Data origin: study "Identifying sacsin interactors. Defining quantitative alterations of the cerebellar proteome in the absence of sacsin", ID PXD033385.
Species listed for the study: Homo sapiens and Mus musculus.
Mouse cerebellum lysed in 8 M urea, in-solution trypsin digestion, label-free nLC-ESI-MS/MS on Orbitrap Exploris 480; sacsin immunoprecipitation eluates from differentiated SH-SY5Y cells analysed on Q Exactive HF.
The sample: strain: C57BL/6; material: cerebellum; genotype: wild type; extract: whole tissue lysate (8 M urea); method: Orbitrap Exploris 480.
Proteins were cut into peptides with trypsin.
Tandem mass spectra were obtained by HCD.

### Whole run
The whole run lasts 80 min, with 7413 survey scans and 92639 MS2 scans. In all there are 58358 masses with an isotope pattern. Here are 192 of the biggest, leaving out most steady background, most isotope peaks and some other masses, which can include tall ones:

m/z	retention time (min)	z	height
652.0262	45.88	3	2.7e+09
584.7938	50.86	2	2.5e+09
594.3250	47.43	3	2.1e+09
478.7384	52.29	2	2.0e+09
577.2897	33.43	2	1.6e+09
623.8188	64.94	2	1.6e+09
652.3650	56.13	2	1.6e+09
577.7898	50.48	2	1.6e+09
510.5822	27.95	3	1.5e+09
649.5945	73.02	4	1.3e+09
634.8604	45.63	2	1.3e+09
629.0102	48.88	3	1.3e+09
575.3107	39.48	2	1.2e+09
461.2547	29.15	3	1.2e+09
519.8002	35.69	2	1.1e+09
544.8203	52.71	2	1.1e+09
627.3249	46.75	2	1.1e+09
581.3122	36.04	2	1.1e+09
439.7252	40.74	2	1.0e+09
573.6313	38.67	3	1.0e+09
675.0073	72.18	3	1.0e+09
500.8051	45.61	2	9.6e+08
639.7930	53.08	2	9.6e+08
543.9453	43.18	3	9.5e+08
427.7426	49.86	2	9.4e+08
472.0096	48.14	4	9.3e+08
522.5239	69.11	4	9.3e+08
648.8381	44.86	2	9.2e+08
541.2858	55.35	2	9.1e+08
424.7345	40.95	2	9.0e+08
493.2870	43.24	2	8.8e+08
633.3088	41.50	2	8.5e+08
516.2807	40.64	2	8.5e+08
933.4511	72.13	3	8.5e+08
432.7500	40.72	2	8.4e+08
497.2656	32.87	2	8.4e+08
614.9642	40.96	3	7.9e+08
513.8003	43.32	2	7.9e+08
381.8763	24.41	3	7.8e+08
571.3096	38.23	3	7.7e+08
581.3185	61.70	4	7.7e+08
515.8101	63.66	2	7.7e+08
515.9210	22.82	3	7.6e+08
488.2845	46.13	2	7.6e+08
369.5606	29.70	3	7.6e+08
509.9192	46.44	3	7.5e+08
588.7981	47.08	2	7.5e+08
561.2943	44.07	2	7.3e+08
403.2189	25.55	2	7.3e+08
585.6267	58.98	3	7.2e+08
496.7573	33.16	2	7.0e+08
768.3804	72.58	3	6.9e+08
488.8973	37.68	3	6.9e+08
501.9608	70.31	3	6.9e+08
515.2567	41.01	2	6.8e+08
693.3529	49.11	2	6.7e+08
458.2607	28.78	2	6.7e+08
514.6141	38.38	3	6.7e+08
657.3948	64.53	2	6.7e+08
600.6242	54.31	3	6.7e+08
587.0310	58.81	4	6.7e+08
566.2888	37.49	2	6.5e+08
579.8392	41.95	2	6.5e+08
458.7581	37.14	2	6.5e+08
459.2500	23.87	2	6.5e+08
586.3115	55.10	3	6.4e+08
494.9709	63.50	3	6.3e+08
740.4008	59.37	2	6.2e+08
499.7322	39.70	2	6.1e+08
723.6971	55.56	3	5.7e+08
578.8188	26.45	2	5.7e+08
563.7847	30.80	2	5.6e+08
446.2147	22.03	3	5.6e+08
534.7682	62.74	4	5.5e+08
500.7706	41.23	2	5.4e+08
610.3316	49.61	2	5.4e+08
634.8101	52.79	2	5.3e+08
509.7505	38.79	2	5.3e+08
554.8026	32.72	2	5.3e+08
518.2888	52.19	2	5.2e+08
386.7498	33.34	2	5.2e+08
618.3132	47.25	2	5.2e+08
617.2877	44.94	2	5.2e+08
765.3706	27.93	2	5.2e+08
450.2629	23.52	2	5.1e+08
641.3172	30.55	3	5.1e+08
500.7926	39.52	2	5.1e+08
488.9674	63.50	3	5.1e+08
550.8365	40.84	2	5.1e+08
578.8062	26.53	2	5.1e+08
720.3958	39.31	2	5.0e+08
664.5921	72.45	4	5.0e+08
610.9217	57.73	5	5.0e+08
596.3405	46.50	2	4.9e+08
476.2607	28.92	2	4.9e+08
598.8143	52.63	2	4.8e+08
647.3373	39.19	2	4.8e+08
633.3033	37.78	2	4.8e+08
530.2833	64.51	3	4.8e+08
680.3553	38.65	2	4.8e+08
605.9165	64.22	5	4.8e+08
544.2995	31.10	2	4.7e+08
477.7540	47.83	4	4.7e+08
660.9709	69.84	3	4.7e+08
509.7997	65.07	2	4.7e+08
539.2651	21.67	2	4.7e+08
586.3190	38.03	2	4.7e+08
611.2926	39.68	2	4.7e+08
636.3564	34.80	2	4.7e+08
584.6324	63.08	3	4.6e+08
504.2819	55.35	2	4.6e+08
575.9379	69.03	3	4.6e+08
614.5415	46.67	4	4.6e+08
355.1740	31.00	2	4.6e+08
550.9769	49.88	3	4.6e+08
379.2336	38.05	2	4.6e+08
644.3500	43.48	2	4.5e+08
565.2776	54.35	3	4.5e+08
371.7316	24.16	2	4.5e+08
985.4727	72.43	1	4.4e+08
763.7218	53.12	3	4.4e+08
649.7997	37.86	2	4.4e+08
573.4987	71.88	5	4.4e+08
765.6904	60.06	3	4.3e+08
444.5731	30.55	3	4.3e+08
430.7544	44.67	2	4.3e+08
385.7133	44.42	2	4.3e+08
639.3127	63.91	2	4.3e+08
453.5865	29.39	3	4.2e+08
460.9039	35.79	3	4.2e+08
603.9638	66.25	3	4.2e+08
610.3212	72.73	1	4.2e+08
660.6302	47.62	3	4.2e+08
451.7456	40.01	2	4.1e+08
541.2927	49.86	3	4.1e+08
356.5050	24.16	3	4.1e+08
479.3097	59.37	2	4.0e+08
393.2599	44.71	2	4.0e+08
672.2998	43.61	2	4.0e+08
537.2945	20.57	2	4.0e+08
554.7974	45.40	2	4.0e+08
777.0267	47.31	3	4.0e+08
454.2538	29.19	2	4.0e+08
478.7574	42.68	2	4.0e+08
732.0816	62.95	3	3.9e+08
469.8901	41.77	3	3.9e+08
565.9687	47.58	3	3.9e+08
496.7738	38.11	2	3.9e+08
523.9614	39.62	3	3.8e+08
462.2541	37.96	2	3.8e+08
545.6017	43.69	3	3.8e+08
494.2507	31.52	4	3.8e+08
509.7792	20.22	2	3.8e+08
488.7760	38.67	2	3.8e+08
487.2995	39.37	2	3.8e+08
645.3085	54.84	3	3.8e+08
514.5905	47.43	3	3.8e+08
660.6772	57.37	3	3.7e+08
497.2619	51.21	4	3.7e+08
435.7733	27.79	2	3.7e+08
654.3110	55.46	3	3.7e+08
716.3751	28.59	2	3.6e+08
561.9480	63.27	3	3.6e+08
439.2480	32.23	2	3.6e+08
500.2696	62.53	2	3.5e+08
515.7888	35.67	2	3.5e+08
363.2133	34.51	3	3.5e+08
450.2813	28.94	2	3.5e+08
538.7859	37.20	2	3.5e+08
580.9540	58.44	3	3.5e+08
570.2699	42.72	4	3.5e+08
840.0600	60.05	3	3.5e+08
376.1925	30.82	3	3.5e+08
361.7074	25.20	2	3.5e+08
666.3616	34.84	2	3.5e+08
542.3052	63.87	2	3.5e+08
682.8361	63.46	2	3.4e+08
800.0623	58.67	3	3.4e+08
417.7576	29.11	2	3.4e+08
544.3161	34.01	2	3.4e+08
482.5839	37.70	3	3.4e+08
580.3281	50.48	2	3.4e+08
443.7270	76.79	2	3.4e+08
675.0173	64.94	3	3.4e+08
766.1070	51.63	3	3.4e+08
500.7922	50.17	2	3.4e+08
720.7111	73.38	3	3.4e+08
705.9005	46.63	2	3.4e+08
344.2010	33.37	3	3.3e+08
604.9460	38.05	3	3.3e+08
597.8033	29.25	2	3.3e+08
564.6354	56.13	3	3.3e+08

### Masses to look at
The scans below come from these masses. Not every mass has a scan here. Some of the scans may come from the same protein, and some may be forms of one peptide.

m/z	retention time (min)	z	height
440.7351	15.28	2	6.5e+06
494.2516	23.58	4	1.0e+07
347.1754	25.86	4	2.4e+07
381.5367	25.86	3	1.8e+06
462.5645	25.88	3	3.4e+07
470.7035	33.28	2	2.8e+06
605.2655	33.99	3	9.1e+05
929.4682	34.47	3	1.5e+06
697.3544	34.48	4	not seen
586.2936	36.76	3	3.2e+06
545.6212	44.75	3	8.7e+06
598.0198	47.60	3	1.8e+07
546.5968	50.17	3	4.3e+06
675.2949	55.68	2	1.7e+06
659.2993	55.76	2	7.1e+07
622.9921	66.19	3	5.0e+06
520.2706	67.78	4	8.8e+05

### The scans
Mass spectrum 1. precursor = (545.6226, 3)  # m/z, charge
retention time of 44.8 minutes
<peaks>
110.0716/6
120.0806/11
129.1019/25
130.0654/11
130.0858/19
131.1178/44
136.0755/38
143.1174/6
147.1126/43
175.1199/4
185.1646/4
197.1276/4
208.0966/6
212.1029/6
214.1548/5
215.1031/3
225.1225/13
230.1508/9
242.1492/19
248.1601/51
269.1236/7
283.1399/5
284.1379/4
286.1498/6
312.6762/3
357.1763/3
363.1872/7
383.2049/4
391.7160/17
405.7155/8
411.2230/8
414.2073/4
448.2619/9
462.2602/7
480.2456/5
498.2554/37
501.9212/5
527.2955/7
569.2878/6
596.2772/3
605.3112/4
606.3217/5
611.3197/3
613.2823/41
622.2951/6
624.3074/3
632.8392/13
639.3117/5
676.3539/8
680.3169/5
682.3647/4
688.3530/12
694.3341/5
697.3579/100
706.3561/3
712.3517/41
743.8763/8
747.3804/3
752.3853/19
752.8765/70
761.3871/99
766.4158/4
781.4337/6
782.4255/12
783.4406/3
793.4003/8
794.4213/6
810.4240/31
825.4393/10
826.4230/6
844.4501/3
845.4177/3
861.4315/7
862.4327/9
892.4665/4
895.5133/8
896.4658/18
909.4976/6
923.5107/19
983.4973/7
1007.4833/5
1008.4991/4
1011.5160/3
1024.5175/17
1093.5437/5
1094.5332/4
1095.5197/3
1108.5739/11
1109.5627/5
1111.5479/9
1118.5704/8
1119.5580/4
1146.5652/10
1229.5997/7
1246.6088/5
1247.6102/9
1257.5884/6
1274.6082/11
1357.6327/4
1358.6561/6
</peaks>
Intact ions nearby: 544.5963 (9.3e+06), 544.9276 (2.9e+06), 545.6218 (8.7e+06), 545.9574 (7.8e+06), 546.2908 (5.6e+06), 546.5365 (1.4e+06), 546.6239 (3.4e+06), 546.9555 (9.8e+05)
Matched peaks:
y1 +K	147.1126
y2 +T	248.1601
y3 +Y	411.2230
y4 +S	498.2554
y5 +D	613.2823
y6 +V	712.3517
y7 +L	825.4393
y8 +W	1011.5160
y9 +P	1108.5739
y10^2 +R	632.8392
y11^2 +E	697.3579
y12^2 +Q	761.3871
b2 +LQ	242.1492
b4 +ER	527.2955
b5^2 +P	312.6762
b6 +W	810.4240
b6^2	405.7155
b7 +L	923.5107
b7^2	462.2602
y1-18	129.1019
y1-17	130.0858
y2-18	230.1508
y4-18	480.2456
y6-18	694.3341
y11-18^2	688.3530
y12-18^2	752.3853
y12-17^2	752.8765
b2-17	225.1225
b6-17	793.4003
a2	214.1548
a6	782.4255
a7	895.5133
internal VD	215.1031
internal PW	284.1379
internal ER	286.1498
internal ERP	383.2049
internal QER	414.2073
internal PWLVD	611.3197
immonium Y	136.0755
Best hit: LQERPWLVDSYTK 0.99
Probably mixed in: QDLPNAMNAAEITDK/3 at m/z 544.26, with b3 357.1763, y3 363.1872, y5 605.3112, b6 639.3117, y6 676.3539, y8 861.4315, y12 1274.6082

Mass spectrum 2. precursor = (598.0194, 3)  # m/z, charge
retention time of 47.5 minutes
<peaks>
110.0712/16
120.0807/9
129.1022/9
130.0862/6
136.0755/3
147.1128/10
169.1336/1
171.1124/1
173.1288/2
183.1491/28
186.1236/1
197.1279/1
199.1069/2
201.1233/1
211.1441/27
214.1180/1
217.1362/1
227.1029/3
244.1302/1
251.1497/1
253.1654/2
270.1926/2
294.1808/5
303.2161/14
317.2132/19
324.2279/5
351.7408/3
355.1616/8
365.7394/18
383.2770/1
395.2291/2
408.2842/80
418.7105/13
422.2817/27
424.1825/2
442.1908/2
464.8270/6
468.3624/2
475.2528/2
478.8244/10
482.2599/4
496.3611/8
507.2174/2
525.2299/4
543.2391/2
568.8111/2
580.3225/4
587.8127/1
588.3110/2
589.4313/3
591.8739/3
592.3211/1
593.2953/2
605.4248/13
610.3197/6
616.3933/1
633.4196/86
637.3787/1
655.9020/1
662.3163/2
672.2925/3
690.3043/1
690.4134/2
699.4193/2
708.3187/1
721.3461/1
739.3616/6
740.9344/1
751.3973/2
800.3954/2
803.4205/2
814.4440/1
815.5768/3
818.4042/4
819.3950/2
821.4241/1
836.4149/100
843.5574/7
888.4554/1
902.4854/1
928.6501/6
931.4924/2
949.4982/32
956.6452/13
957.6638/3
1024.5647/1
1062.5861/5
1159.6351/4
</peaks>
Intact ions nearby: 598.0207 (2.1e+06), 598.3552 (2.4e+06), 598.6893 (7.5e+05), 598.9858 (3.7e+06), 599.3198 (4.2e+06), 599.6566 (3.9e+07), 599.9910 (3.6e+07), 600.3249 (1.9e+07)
Matched peaks:
y1 +K	147.1128
y2 +F	294.1808
y3 +T	395.2291
y4 +S	482.2599
y5 +Q	610.3197
y6 +E	739.3616
y7 +P	836.4149
y7^2	418.7105
y8 +I	949.4982
y8^2	475.2528
y9 +I	1062.5861
y10 +P	1159.6351
y10^2	580.3225
b2 +LR	270.1926
b3 +L	383.2770
b4 +L	496.3611
b5 +H	633.4196
b5^2	317.2132
b6^2 +P	365.7394
b7 +I	843.5574
b7^2	422.2817
b8 +I	956.6452
b8^2	478.8244
b10^2 +PE	591.8739
b11^2 +Q	655.9020
b12^2 +S	699.4193
y1-18	129.1022
y1-17	130.0862
y5-17	593.2953
y6-18	721.3461
y7-18	818.4042
y7-17	819.3950
y8-18	931.4924
b2-17	253.1654
b5-17	616.3933
b12-18^2	690.4134
b13-18^2	740.9344
a4	468.3624
a5	605.4248
a8	928.6501
internal PI-28	183.1491
internal PE-28	199.1069
internal PI	211.1441
internal PE	227.1029
internal LH	251.1497
internal PII	324.2279
internal PEQ	355.1616
internal PEQS	442.1908
internal PEQST	543.2391
immonium H	110.0712
immonium F	120.0807
Best hit: LRLLHPIIPEQSTFK 0.99

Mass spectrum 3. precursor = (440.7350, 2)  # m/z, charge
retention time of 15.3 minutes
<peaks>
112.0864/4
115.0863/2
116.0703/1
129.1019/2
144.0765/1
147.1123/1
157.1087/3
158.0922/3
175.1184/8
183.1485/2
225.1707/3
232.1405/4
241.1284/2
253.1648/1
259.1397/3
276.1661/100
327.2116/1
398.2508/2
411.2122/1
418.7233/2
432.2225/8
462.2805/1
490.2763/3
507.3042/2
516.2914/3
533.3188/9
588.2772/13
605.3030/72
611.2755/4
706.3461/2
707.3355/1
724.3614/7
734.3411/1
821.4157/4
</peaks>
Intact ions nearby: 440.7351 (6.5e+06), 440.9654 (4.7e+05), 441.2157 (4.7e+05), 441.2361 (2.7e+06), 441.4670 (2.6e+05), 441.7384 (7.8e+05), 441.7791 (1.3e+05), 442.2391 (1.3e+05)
Matched peaks:
y1 +R	175.1184
y2 +T	276.1661
y5 +GYD	611.2755
y6 +L	724.3614
b3 +RLG	327.2116
b4 +Y	490.2763
b5 +D	605.3030
b6 +T	706.3461
y1-18	157.1087
y1-17	158.0922
y2-17	259.1397
y6-17	707.3355
b2-17	253.1648
b5-17	588.2772
a4	462.2805
parent-17^2	432.2225
immonium R-17	112.0864
Best hit: RLGYDTR 0.99

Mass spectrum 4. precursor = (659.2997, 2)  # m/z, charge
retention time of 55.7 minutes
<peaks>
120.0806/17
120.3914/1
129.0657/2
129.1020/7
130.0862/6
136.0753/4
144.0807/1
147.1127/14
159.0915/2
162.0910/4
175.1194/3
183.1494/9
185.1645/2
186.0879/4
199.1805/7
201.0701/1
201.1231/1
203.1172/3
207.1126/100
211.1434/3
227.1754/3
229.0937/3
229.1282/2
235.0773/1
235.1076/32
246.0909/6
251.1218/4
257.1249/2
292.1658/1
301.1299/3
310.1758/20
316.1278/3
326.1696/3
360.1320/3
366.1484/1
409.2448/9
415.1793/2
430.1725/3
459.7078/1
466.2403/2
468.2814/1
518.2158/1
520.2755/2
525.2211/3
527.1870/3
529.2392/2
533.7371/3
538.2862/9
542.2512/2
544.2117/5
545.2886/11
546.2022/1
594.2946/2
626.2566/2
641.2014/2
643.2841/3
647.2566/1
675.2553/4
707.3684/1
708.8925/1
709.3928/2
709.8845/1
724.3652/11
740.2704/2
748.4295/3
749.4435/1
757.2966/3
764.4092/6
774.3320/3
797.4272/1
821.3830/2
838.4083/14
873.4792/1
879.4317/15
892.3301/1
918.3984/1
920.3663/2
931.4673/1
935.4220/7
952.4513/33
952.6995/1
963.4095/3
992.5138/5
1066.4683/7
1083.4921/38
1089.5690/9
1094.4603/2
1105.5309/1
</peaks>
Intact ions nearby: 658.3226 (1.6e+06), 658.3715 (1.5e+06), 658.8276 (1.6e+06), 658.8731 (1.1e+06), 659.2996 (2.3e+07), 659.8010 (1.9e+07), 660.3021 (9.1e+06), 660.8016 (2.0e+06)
Matched peaks:
y1 +K	147.1127
y2 +Y	310.1758
y3 +V	409.2448
y4 +E	538.2862
y5 +W	724.3652
y6 +N	838.4083
y7 +N	952.4513
y8 +M	1083.4921
y8^2	542.2512
b2 +SF	235.1076
b3 +M	366.1484
y1-18	129.1020
y1-17	130.0862
y2-18	292.1658
y4-18	520.2755
y6-17	821.3830
y7-17	935.4220
y8-17	1066.4683
y8-17^2	533.7371
b7-17	892.3301
a2	207.1126
internal NN	229.0937
internal MN	246.0909
internal NW	301.1299
internal WE	316.1278
internal MNN	360.1320
internal NWE	430.1725
internal NWEV	529.2392
internal NNWE	544.2117
immonium F	120.0806
immonium Y	136.0753
immonium W	159.0915
Best hit: SFMNNWEVYK 0.99
Probably mixed in: ILPLDGLQAGYR/2 at m/z 658.37, with y1 175.1194, b2 227.1754, y4 466.2403, y5 594.2946, y7 764.4092, y8 879.4317, y9 992.5138, y10 1089.5690

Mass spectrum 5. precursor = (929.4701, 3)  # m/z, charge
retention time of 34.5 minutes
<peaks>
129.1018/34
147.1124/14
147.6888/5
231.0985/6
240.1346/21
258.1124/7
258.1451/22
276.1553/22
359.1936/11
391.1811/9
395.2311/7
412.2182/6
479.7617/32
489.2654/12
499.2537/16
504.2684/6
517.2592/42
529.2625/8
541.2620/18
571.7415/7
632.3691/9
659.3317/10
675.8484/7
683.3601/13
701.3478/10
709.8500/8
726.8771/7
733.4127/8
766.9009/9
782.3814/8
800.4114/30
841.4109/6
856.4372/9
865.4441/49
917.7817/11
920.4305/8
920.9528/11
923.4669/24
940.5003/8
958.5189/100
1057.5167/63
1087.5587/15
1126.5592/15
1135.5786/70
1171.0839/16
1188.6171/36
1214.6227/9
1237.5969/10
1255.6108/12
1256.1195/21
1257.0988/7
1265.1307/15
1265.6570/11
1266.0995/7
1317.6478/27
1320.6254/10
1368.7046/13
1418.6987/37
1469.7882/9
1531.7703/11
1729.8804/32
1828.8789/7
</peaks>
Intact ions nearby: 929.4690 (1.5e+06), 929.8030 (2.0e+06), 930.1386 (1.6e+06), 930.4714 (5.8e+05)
Matched peaks:
y1 +K	147.1124
y2 +E	276.1553
y3 +D	391.1811
y4 +L	504.2684
y5 +K	632.3691
y6 +T	733.4127
y8 +PQ	958.5189
y8^2	479.7617
y9 +E	1087.5587
y10 +T	1188.6171
y11 +E	1317.6478
y11^2	659.3317
y12 +T	1418.6987
y12^2	709.8500
y13 +L	1531.7703
y15 +PT	1729.8804
y15^2	865.4441
y20^2	1135.5786
y21^2 +A	1171.0839
y22^2 +S	1214.6227
y23^2 +T	1265.1307
b2 +KE	258.1451
b3 +T	359.1936
b5 +SA	517.2592
b7 +PS	701.3478
b8 +V	800.4114
b10 +QE	1057.5167
b10^2	529.2625
b12 +PT	1255.6108
b13 +L	1368.7046
b17	1828.8789
b23^2	1256.1195
b24^2 +E	1320.6254
y1-18	129.1018
y8-18	940.5003
y15-18^2	856.4372
y16-18^2	920.9528
y20-18^2	1126.5592
b2-18	240.1346
b5-18	499.2537
b12-18	1237.5969
b13-18^2	675.8484
b14-17^2	726.8771
b16-18^2	841.4109
a5	489.2654
parent-18^3	923.4669
internal ET	231.0985
internal PSVQ	412.2182
internal PSVQE	541.2620
Best hit: KETSAPSVQEPTLTETEPQTKLDEK 0.99

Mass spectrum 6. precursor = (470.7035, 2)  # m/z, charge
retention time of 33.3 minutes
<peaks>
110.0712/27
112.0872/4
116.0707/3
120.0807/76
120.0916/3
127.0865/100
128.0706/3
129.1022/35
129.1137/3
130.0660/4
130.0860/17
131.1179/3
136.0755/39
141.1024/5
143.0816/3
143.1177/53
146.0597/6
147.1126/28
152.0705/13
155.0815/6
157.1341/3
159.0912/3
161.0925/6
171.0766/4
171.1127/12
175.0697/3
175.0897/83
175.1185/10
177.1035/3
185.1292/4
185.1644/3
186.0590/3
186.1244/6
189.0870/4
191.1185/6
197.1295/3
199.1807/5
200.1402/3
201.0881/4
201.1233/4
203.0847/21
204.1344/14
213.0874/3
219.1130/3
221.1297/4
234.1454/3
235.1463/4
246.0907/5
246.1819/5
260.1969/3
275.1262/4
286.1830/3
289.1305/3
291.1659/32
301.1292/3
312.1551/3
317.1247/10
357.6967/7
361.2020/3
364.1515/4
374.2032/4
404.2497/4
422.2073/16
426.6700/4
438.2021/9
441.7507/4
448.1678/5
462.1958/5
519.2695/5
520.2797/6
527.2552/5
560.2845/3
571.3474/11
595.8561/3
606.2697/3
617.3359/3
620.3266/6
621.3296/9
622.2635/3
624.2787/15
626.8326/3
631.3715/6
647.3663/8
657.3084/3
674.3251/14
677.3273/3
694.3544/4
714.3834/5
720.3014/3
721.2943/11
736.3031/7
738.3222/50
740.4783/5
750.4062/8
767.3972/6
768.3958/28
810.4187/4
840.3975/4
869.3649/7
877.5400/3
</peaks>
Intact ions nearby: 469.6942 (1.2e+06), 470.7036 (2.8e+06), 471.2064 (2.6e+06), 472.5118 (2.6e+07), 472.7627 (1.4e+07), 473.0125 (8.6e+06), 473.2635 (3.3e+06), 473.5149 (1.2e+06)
Matched peaks:
y1 +K	147.1126
y2 +G	204.1344
y3 +S	291.1659
y4 +M[Oxidation]	438.2021
y5 +W	624.2787
y6 +N	738.3222
y7 +M	869.3649
b2 +AM	203.0847
b3 +N	317.1247
y1-18	129.1022
y1-17	130.0860
y2-18	186.1244
y4-64	374.2032
y5-64	560.2845
y5-18	606.2697
y6-64	674.3251
y6-17	721.2943
y7-17^2	426.6700
a2	175.0897
a3	289.1305
parent-17^2	462.1958
internal NWM[Oxidation]	448.1678
immonium W	159.0912
Best hit: AMNWM[Oxidation]SGK 0.99

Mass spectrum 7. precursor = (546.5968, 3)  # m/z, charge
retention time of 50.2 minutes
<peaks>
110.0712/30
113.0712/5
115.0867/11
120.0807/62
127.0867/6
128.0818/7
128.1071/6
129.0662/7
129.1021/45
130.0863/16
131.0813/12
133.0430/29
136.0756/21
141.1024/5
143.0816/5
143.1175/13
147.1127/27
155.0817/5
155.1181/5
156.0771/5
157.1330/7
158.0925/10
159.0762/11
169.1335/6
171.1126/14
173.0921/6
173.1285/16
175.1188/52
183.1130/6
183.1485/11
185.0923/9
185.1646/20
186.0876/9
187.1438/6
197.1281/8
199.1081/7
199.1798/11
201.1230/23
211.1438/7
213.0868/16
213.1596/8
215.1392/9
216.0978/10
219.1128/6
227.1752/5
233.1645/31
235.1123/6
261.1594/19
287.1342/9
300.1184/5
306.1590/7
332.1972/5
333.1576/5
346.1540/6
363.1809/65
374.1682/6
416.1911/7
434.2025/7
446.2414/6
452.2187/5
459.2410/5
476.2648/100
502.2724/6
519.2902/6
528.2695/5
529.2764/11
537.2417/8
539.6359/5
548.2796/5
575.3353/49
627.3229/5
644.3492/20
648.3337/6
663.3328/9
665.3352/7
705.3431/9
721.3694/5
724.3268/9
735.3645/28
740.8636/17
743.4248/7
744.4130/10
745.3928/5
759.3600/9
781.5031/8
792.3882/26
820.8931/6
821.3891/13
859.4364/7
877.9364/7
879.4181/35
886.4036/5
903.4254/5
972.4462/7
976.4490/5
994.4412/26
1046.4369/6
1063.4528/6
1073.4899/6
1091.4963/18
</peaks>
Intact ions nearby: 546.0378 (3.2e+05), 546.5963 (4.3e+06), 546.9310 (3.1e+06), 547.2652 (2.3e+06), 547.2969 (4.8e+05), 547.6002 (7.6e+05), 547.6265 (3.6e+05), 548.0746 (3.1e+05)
Matched peaks:
y1 +R	175.1188
y2 +M	306.1590
y3 +G	363.1809
y4 +L	476.2648
y5 +V	575.3353
y6 +C[Carbamidomethyl]	735.3645
y7 +G	792.3882
y8 +S	879.4181
y9 +D	994.4412
y10 +P	1091.4963
b2 +IF	261.1594
b3 +A	332.1972
b4 +N	446.2414
b6 +TP	644.3492
b7 +D	759.3600
b9 +SG	903.4254
b10 +C[Carbamidomethyl]	1063.4528
y1-17	158.0925
y3-17	346.1540
y4-17	459.2410
y10-18	1073.4899
y10-18^2	537.2417
b5-18	529.2764
b6-17	627.3229
b9-17	886.4036
b10-17	1046.4369
a2	233.1645
internal LG-28	143.1175
internal LG	171.1126
internal PD-28	185.0923
internal VL-28	185.1646
internal AN	186.0876
internal TP	199.1081
internal PD	213.0868
internal VL	213.1596
internal NT	216.0978
internal FA	219.1128
internal ANT	287.1342
internal PDS	300.1184
internal FAN	333.1576
internal FANT	434.2025
immonium F	120.0807
immonium C(cam)	133.0430
Best hit: IFANTPDSGC[Carbamidomethyl]VLGMR 0.99

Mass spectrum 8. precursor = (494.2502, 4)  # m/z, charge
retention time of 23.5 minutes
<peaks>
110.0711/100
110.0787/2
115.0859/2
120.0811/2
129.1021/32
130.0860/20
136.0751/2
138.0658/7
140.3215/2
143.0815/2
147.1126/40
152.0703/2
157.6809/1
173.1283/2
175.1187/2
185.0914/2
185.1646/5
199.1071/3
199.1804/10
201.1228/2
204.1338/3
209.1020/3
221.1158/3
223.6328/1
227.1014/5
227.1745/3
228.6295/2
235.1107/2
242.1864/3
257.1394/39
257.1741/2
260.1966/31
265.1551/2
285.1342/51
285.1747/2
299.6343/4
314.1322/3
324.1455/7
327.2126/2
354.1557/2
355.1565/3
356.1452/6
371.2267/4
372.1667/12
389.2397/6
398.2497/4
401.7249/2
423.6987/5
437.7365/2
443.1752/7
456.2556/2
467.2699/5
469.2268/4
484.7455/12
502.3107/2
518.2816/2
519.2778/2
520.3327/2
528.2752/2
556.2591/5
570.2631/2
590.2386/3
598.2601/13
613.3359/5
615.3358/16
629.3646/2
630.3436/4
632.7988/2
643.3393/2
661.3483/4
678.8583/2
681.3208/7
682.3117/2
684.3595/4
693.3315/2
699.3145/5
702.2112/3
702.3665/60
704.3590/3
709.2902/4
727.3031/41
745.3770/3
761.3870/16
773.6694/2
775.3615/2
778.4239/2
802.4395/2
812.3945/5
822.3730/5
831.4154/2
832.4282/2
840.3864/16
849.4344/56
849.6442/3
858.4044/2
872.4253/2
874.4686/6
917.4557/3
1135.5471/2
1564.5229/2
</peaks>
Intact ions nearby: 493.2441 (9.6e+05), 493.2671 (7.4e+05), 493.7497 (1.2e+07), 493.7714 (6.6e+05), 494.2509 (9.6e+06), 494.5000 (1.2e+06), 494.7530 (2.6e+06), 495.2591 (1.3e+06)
Matched peaks:
y1 +K	147.1126
y7	802.4395
y7^2	401.7249
y8 +D	917.4557
y10 +SM	1135.5471
y11^2 +E	632.7988
y12^2 +P	681.3208
b3 +RAV	327.2126
b4 +A	398.2497
b6 +SQ	613.3359
y1-18	129.1021
y1-17	130.0860
b5-18	467.2699
Best hit: RAVASQPESMDAVERAEK 0.90
Probably mixed in: HFSPEELK/2 at m/z 493.75, with y2 260.1966, b2 285.1342, b3 372.1667, y3 389.2397, y4 518.2816, b5 598.2601, y5 615.3358, y6 702.3665, b6 727.3031, b7 840.3864, y7 849.4344

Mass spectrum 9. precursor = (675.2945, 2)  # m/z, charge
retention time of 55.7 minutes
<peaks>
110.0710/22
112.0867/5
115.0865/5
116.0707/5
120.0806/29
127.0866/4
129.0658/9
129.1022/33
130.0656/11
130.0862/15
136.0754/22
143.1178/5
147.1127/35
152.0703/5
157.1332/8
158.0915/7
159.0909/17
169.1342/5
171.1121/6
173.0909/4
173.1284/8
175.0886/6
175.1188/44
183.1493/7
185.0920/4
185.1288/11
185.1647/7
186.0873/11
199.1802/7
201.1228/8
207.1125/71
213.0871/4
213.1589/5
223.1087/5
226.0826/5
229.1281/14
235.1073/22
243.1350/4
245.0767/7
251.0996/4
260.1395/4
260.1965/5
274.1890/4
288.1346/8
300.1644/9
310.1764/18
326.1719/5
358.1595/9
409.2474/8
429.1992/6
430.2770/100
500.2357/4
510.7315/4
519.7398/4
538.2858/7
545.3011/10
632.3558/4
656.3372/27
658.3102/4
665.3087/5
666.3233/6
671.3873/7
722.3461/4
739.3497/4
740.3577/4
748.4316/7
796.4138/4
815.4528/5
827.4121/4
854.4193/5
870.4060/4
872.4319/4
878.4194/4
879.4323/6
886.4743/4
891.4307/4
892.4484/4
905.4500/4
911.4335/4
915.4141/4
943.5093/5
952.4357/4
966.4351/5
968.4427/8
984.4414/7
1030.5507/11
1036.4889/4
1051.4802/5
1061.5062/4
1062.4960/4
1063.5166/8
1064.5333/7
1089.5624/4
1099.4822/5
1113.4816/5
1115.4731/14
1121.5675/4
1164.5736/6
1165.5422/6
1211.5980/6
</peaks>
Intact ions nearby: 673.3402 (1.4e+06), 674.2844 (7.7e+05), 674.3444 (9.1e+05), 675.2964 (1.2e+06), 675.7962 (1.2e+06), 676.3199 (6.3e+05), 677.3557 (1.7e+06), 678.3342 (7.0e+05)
Compared with scan 4, the neutral mass is about 31.99 Da heavier. Recurring here: that scan's b2, y1, y2, y3 and y4. Shifted by that mass: that scan's y8 to 1115.4731.
Matched peaks:
y1 +K	147.1127
y2 +Y	310.1764
y3 +V	409.2474
y4 +E	538.2858
y5 +W[Oxidation]	740.3577
y7 +NN	968.4427
y8 +M[Oxidation]	1115.4731
b2 +SF	235.1073
y1-18	129.1022
y1-17	130.0862
y5-18	722.3461
y8-64	1051.4802
a2	207.1125
immonium F	120.0806
immonium Y	136.0754
immonium W	159.0909
Best hit: SFM[Oxidation]NNW[Oxidation]EVYK 0.90

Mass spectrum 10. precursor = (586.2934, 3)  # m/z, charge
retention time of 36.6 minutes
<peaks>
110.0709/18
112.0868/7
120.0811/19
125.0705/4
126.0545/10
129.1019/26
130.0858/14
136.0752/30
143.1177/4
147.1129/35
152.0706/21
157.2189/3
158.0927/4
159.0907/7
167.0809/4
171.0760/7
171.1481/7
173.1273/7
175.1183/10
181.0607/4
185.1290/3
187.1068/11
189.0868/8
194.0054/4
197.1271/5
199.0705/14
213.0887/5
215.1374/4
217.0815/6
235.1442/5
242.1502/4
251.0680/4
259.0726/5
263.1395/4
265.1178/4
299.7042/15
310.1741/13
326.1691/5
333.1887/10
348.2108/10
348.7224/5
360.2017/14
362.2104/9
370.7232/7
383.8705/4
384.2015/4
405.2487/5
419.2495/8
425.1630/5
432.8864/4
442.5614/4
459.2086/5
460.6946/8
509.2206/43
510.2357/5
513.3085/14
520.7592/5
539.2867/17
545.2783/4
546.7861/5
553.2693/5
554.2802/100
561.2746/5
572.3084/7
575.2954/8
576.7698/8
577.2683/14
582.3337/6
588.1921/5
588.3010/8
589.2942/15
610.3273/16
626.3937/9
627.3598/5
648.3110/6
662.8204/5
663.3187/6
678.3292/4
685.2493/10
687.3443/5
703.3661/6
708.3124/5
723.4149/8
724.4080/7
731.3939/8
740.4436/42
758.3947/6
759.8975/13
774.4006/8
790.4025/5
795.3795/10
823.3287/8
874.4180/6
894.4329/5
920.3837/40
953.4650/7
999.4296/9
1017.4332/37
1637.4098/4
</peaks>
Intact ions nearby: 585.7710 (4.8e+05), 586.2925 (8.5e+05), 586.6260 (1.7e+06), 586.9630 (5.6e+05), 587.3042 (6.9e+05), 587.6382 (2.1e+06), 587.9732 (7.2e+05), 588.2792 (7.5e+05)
Matched peaks:
y1 +K	147.1129
y2 +W	333.1887
y5 +DME	708.3124
y6 +D	823.3287
y7 +P	920.3837
y7^2	460.6946
y8 +P	1017.4332
y8^2	509.2206
b4	513.3085
b5 +I	626.3937
b6 +N	740.4436
b6^2	370.7232
b7^2 +P	419.2495
y1-18	129.1019
y1-17	130.0858
y8-18	999.4296
b6-17	723.4149
b6-17^2	362.2104
internal PPDD	425.1630
internal PPDDME	685.2493
immonium R-17	112.0868
immonium W	159.0907
Best hit: RKVEINPPDDMEWK 0.99

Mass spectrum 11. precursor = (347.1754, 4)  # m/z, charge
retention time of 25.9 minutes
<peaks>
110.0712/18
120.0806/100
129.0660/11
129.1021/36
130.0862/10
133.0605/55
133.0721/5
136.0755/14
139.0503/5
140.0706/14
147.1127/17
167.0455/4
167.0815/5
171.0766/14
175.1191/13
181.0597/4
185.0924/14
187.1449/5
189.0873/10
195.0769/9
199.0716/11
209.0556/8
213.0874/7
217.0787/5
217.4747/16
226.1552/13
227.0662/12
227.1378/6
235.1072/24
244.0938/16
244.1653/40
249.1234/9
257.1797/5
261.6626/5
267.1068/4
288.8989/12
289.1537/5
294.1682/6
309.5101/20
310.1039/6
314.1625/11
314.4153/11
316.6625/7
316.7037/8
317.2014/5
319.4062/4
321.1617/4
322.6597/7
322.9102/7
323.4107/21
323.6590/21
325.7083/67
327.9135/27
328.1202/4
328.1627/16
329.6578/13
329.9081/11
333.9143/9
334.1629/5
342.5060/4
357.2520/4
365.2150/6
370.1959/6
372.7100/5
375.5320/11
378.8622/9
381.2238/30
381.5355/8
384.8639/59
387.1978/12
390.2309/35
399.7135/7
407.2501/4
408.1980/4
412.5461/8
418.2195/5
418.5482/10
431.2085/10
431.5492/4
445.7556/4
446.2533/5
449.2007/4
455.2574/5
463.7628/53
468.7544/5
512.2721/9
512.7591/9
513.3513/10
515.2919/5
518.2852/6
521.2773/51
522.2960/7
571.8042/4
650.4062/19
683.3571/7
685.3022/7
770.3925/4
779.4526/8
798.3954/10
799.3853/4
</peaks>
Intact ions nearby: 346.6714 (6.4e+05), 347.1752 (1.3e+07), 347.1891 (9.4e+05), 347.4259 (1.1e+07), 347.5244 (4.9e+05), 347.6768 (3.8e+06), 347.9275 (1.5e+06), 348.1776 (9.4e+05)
Matched peaks:
y1 +K	147.1127
y2 +P	244.1653
y3 +I	357.2520
y4 +R	513.3513
y4^2	257.1797
y5 +H	650.4062
y5^2	325.7083
y5^3	217.4747
y6 +E	779.4526
y6^2	390.2309
y7^2 +F	463.7628
y7^3	309.5101
y8^2 +D	521.2773
y9^2 +T	571.8042
y9^3	381.5355
b2 +DQ	244.0938
y1-18	129.1021
y1-17	130.0862
y2-18	226.1552
y2-17	227.1378
y6-18^2	381.2238
y7-17^2	455.2574
y8-18^2	512.2721
y8-17^2	512.7591
b2-17	227.0662
b3-17	328.1202
internal EH	267.1068
internal HR	294.1682
internal HRI	407.2501
immonium H	110.0712
immonium F	120.0806
Best hit: DQTDFEHRIPK 0.99

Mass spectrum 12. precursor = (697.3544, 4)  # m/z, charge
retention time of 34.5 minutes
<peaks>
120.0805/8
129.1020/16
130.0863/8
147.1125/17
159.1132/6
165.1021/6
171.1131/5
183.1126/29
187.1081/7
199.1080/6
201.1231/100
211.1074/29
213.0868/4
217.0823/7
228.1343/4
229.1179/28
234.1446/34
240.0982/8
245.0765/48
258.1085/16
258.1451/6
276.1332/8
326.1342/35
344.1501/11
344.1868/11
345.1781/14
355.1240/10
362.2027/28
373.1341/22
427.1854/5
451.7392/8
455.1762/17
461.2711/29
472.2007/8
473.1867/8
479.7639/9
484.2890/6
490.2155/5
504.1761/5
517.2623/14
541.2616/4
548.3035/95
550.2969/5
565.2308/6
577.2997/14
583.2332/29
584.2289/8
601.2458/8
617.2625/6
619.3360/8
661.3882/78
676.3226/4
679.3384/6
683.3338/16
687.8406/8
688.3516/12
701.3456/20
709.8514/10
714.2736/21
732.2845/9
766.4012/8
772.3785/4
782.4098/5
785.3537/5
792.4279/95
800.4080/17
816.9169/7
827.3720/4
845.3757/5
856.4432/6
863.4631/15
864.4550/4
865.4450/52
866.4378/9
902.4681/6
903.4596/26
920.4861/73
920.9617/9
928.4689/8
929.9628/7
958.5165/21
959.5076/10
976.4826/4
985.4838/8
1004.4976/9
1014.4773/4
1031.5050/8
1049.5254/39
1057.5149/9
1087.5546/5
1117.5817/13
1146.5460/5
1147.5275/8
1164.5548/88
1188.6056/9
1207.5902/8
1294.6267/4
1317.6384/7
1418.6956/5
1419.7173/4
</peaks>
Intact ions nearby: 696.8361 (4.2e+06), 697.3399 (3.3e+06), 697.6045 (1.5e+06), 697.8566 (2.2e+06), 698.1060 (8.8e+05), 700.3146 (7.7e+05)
Same neutral mass as scan 5, at another charge and at about the same time. Recurring here: scan 5's y8, y8^2, y9, y10, y11, y12, y12^2 and y15^2.
Matched peaks:
y1 +K	147.1125
y8	958.5165
y8^2	479.7639
y9 +E	1087.5546
y10 +T	1188.6056
y11 +E	1317.6384
y12 +T	1418.6956
y12^2	709.8514
y13^2 +L	766.4012
y14^2 +T	816.9169
y15^2 +P	865.4450
y15^3	577.2997
y16^2 +E	929.9628
b2 +KE	258.1451
b5 +TSA	517.2623
b7 +PS	701.3456
b8 +V	800.4080
b9 +Q	928.4689
b10 +E	1057.5149
y1-18	129.1020
y1-17	130.0863
y15-18^2	856.4432
y16-18^2	920.9617
y17-17^2	985.4838
b7-18	683.3338
b8-18	782.4098
Best hit: KETSAPSVQEPTLTETEPQTKLDEK 0.99
Probably mixed in: EVDEQMLSVQSK/2 at m/z 696.84, with b2 229.1179, y2 234.1446, y3 362.2027, y4 461.2711, b4 473.1867, y5 548.3035, b5 601.2458, y6 661.3882, b6 732.2845, y7 792.4279, y8 920.4861, y9 1049.5254, y10 1164.5548

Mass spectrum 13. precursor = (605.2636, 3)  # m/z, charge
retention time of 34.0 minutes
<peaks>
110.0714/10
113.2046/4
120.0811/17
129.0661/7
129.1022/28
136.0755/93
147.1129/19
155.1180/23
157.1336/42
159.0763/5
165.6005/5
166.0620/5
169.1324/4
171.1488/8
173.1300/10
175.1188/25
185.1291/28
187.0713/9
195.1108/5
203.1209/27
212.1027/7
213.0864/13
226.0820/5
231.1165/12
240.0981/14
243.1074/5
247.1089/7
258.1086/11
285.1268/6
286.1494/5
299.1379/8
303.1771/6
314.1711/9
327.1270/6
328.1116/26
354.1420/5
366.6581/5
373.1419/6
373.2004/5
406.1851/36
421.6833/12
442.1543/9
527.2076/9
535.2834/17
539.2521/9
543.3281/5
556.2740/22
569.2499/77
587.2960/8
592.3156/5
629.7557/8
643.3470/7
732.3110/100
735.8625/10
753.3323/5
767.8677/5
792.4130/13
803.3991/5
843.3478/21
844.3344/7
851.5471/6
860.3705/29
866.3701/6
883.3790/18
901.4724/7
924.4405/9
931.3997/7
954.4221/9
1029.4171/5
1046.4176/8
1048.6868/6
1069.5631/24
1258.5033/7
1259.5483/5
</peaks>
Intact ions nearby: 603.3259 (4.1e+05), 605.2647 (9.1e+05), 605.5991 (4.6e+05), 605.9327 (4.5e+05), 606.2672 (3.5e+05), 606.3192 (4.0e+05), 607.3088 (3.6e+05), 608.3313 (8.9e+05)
Matched peaks:
y1 +R	175.1188
y2 +Q	303.1771
y3 +C	406.1851
y4 +Y	569.2499
y4^2	285.1268
y5 +Y	732.3110
y5^2	366.6581
y6 +Q	860.3705
y7 +A	931.3997
y8 +D	1046.4176
y10 +PD	1258.5033
y10^2	629.7557
b2 +AL	185.1291
b3 +E	314.1711
b5 +QN	556.2740
b8 +PDD	883.3790
b9 +A	954.4221
y2-17	286.1494
y6-17	843.3478
y8-17	1029.4171
b5-17	539.2521
a2	157.1336
internal DA-28	159.0763
internal DA	187.0713
internal NP	212.1027
internal PD	213.0864
internal EQ-18	240.0981
internal QN	243.1074
internal EQ	258.1086
internal NPD	327.1270
internal PDD	328.1116
internal NPDD	442.1543
internal PDDAQ	527.2076
immonium Y	136.0755
Best hit: ALEQNPDDAQYYCQR 0.99

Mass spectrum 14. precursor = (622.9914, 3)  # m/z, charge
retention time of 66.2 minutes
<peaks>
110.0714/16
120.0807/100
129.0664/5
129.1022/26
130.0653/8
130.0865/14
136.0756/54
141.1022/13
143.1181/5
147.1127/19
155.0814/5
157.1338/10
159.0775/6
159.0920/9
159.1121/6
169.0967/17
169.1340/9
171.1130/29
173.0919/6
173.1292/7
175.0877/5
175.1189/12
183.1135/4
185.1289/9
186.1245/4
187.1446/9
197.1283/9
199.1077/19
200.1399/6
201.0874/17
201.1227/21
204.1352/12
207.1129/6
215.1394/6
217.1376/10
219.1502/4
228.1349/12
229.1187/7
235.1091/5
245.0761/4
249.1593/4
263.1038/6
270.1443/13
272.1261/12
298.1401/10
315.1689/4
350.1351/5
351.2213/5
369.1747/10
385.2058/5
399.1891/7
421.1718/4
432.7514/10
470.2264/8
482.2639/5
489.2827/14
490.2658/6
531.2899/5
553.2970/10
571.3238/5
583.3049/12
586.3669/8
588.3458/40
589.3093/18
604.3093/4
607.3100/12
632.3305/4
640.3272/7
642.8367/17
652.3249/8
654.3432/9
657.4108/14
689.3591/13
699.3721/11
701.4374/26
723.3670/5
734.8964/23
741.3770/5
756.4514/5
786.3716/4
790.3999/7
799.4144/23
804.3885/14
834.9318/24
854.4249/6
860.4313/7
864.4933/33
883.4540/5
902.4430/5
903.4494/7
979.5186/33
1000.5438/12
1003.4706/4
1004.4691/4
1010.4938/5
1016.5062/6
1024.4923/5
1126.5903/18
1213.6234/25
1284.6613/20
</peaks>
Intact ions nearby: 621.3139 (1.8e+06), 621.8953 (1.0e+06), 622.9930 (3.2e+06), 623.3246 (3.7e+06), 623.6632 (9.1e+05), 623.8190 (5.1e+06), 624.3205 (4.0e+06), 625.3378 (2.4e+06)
Matched peaks:
y1 +K	147.1127
y2 +G	204.1352
y4 +RE	489.2827
y5 +V	588.3458
y6 +I	701.4374
y6^2	351.2213
y7 +Y	864.4933
y7^2	432.7514
y8 +D	979.5186
y8^2	490.2658
y9 +F	1126.5903
y10 +S	1213.6234
y10^2	607.3100
y11 +A	1284.6613
y11^2	642.8367
y12^2 +L	699.3721
y13^2 +A	734.8964
y14^2 +E	799.4144
y15^2 +A	834.9318
y16^2 +P	883.4540
y16^3	589.3093
b2 +TP	199.1077
b3 +A	270.1443
b4 +E	399.1891
b5 +A	470.2264
b6 +L	583.3049
b7 +A	654.3432
b8 +S	741.3770
b10 +FD	1003.4706
y1-18	129.1022
y1-17	130.0865
y2-18	186.1245
y3-18	315.1689
y5-17	571.3238
y14-18^2	790.3999
b8-18	723.3670
a2	171.1130
internal PA-28	141.1022
internal AL-28	157.1338
internal AS	159.0775
internal PA	169.0967
internal AE-28	173.0919
internal AL	185.1289
internal AE	201.0874
internal SF-28	207.1129
internal SF	235.1091
internal FD	263.1038
internal AEA	272.1261
internal PAE	298.1401
internal SFD	350.1351
internal PAEA	369.1747
internal AEAL	385.2058
internal ASFD	421.1718
internal PAEAL	482.2639
internal PAEALA	553.2970
immonium F	120.0807
immonium Y	136.0756
b10+i	1004.4691
Best hit: TPAEALASFDYIVREGK 0.99

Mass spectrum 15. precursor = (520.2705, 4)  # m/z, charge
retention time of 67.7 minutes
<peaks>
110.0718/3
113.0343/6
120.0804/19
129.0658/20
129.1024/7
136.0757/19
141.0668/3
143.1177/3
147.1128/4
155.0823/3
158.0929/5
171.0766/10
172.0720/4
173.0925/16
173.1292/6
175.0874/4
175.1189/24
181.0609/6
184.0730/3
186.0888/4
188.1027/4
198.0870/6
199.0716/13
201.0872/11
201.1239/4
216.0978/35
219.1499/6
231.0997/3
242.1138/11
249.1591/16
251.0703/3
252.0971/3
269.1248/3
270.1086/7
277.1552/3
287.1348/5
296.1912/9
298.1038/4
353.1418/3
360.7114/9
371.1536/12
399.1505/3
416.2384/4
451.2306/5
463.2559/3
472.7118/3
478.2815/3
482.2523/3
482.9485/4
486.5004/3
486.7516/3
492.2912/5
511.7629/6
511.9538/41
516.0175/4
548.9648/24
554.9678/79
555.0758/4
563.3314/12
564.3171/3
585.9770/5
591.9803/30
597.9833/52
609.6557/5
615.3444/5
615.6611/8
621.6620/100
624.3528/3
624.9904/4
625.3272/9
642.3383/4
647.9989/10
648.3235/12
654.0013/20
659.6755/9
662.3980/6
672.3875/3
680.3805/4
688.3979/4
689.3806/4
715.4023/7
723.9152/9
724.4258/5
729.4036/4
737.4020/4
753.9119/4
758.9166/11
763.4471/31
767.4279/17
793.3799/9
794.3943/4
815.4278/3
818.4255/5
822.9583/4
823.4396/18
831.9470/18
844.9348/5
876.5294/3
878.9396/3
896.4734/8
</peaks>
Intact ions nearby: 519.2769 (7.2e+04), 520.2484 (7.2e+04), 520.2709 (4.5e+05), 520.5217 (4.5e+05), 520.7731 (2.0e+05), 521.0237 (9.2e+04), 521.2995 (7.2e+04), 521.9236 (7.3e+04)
Matched peaks:
y1 +R	175.1189
y4^2 +LFR	296.1912
y5^2 +E	360.7114
y9^3	416.2384
y11^2 +SL	723.9152
y11^3	482.9485
y12^2 +S	767.4279
y12^3	511.9538
y13^2 +E	831.9470
y13^3	554.9678
y14^2 +E	896.4734
y14^3	597.9833
y15^3 +A	621.6620
y16^3 +N	659.6755
b2 +TN	216.0978
b3 +A	287.1348
y1-17	158.0929
y9-17^2	615.3444
y11-17^2	715.4023
y12-17^2	758.9166
y13-17^2	823.4396
b2-18	198.0870
b2-17	199.0716
b3-18	269.1248
b3-17	270.1086
b4-17	399.1505
a2	188.1027
parent-17^4	516.0175
internal AE-28	173.0925
internal SL-28	173.1292
internal NA	186.0888
internal AE	201.0872
internal SL	201.1239
immonium F	120.0804
Best hit: TNAEESSLQRLEELFRR 0.99

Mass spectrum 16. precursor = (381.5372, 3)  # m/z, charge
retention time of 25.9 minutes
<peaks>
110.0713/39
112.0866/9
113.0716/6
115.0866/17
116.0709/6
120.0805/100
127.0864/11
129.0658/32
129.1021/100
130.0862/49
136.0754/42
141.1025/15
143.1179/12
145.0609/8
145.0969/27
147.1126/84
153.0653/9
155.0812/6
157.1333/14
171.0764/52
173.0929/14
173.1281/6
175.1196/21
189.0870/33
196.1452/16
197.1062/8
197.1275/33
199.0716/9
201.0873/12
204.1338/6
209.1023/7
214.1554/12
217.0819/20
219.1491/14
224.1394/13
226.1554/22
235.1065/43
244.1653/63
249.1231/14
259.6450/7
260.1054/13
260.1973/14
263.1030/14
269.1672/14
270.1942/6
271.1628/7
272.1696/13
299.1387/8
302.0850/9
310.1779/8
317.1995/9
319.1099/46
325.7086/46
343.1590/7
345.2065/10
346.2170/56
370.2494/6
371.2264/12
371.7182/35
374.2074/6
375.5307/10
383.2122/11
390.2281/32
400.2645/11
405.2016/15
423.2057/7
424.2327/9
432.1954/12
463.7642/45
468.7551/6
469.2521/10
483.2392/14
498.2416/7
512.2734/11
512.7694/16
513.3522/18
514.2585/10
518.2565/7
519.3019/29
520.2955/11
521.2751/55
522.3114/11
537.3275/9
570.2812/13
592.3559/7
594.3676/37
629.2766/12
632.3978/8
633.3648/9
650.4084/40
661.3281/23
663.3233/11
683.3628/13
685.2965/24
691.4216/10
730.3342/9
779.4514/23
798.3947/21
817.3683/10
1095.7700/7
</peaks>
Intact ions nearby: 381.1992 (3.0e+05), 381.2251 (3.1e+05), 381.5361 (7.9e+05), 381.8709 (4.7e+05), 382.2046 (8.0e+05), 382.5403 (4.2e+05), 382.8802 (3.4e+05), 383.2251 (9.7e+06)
Relative to scan 11, the neutral mass is about 243.08 Da lighter. The two peak together, so the shorter may have broken off the longer in the ion source. Recurring here: scan 11's y2, y4, y5, y5^2, y6, y6^2, y7^2 and y8^2.
Matched peaks:
y1 +K	147.1126
y2 +P	244.1653
y4 +RI	513.3522
y5 +H	650.4084
y5^2	325.7086
y6 +E	779.4514
y6^2	390.2281
y7^2 +F	463.7642
y8^2 +D	521.2751
b2 +TD	217.0819
y1-18	129.1021
y1-17	130.0862
y2-18	226.1554
y8-18^2	512.2734
b2-18	199.0716
a2	189.0870
parent-18^3	375.5307
internal FEHR	570.2812
immonium H	110.0713
immonium R-17	112.0866
immonium F	120.0805
Best hit: TDFEHRIPK 0.99

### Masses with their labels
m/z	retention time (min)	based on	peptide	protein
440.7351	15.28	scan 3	RLGYDTR	Pfkm
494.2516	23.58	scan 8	RAVASQPESMDAVERAEK	Pank4
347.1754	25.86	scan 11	DQTDFEHRIPK	Pfkm
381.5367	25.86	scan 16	TDFEHRIPK	Pfkm (or a close relative)
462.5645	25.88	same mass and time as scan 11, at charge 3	DQTDFEHRIPK	Pfkm
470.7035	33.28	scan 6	AMNWM[Oxidation]SGK	Pfkm
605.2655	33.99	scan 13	ALEQNPDDAQYYCQR	Sugt1
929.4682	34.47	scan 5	KETSAPSVQEPTLTETEPQTKLDEK	Map2
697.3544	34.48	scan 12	KETSAPSVQEPTLTETEPQTKLDEK	Map2
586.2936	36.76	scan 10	RKVEINPPDDMEWK	Sugt1
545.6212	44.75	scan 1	LQERPWLVDSYTK	Pank4
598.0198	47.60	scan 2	LRLLHPIIPEQSTFK	Sugt1
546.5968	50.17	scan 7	IFANTPDSGC[Carbamidomethyl]VLGMR	Pfkm
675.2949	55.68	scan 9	SFM[Oxidation]NNW[Oxidation]EVYK	Pfkm
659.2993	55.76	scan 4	SFMNNWEVYK	Pfkm
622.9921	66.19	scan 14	TPAEALASFDYIVREGK	Ptges2
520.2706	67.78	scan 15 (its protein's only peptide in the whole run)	TNAEESSLQRLEELFRR	Dcun1d3 (rests on one peptide)

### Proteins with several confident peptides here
- Scans 1 and 8: 2 peptides of 4'-phosphopantetheine phosphatase (Pank4, Q80YV4). These scans cover residues 462-479 and 593-605 of its 820 residues.
- Scans 2, 10 and 13: 3 peptides of Protein SGT1 homolog (Sugt1, Q9CX34). These scans cover residues 37-51, 193-207 and 321-334 of its 336 residues.
- Scans 3, 4, 6, 7, 9, 11 and 16: 6 peptides of ATP-dependent 6-phosphofructokinase, muscle type (Pfkm, P47857). These scans cover residues 286-292, 377-386, 683-690, 700-714 and 728-738 of its 780 residues. 1 of the peptides could also come from a close relative.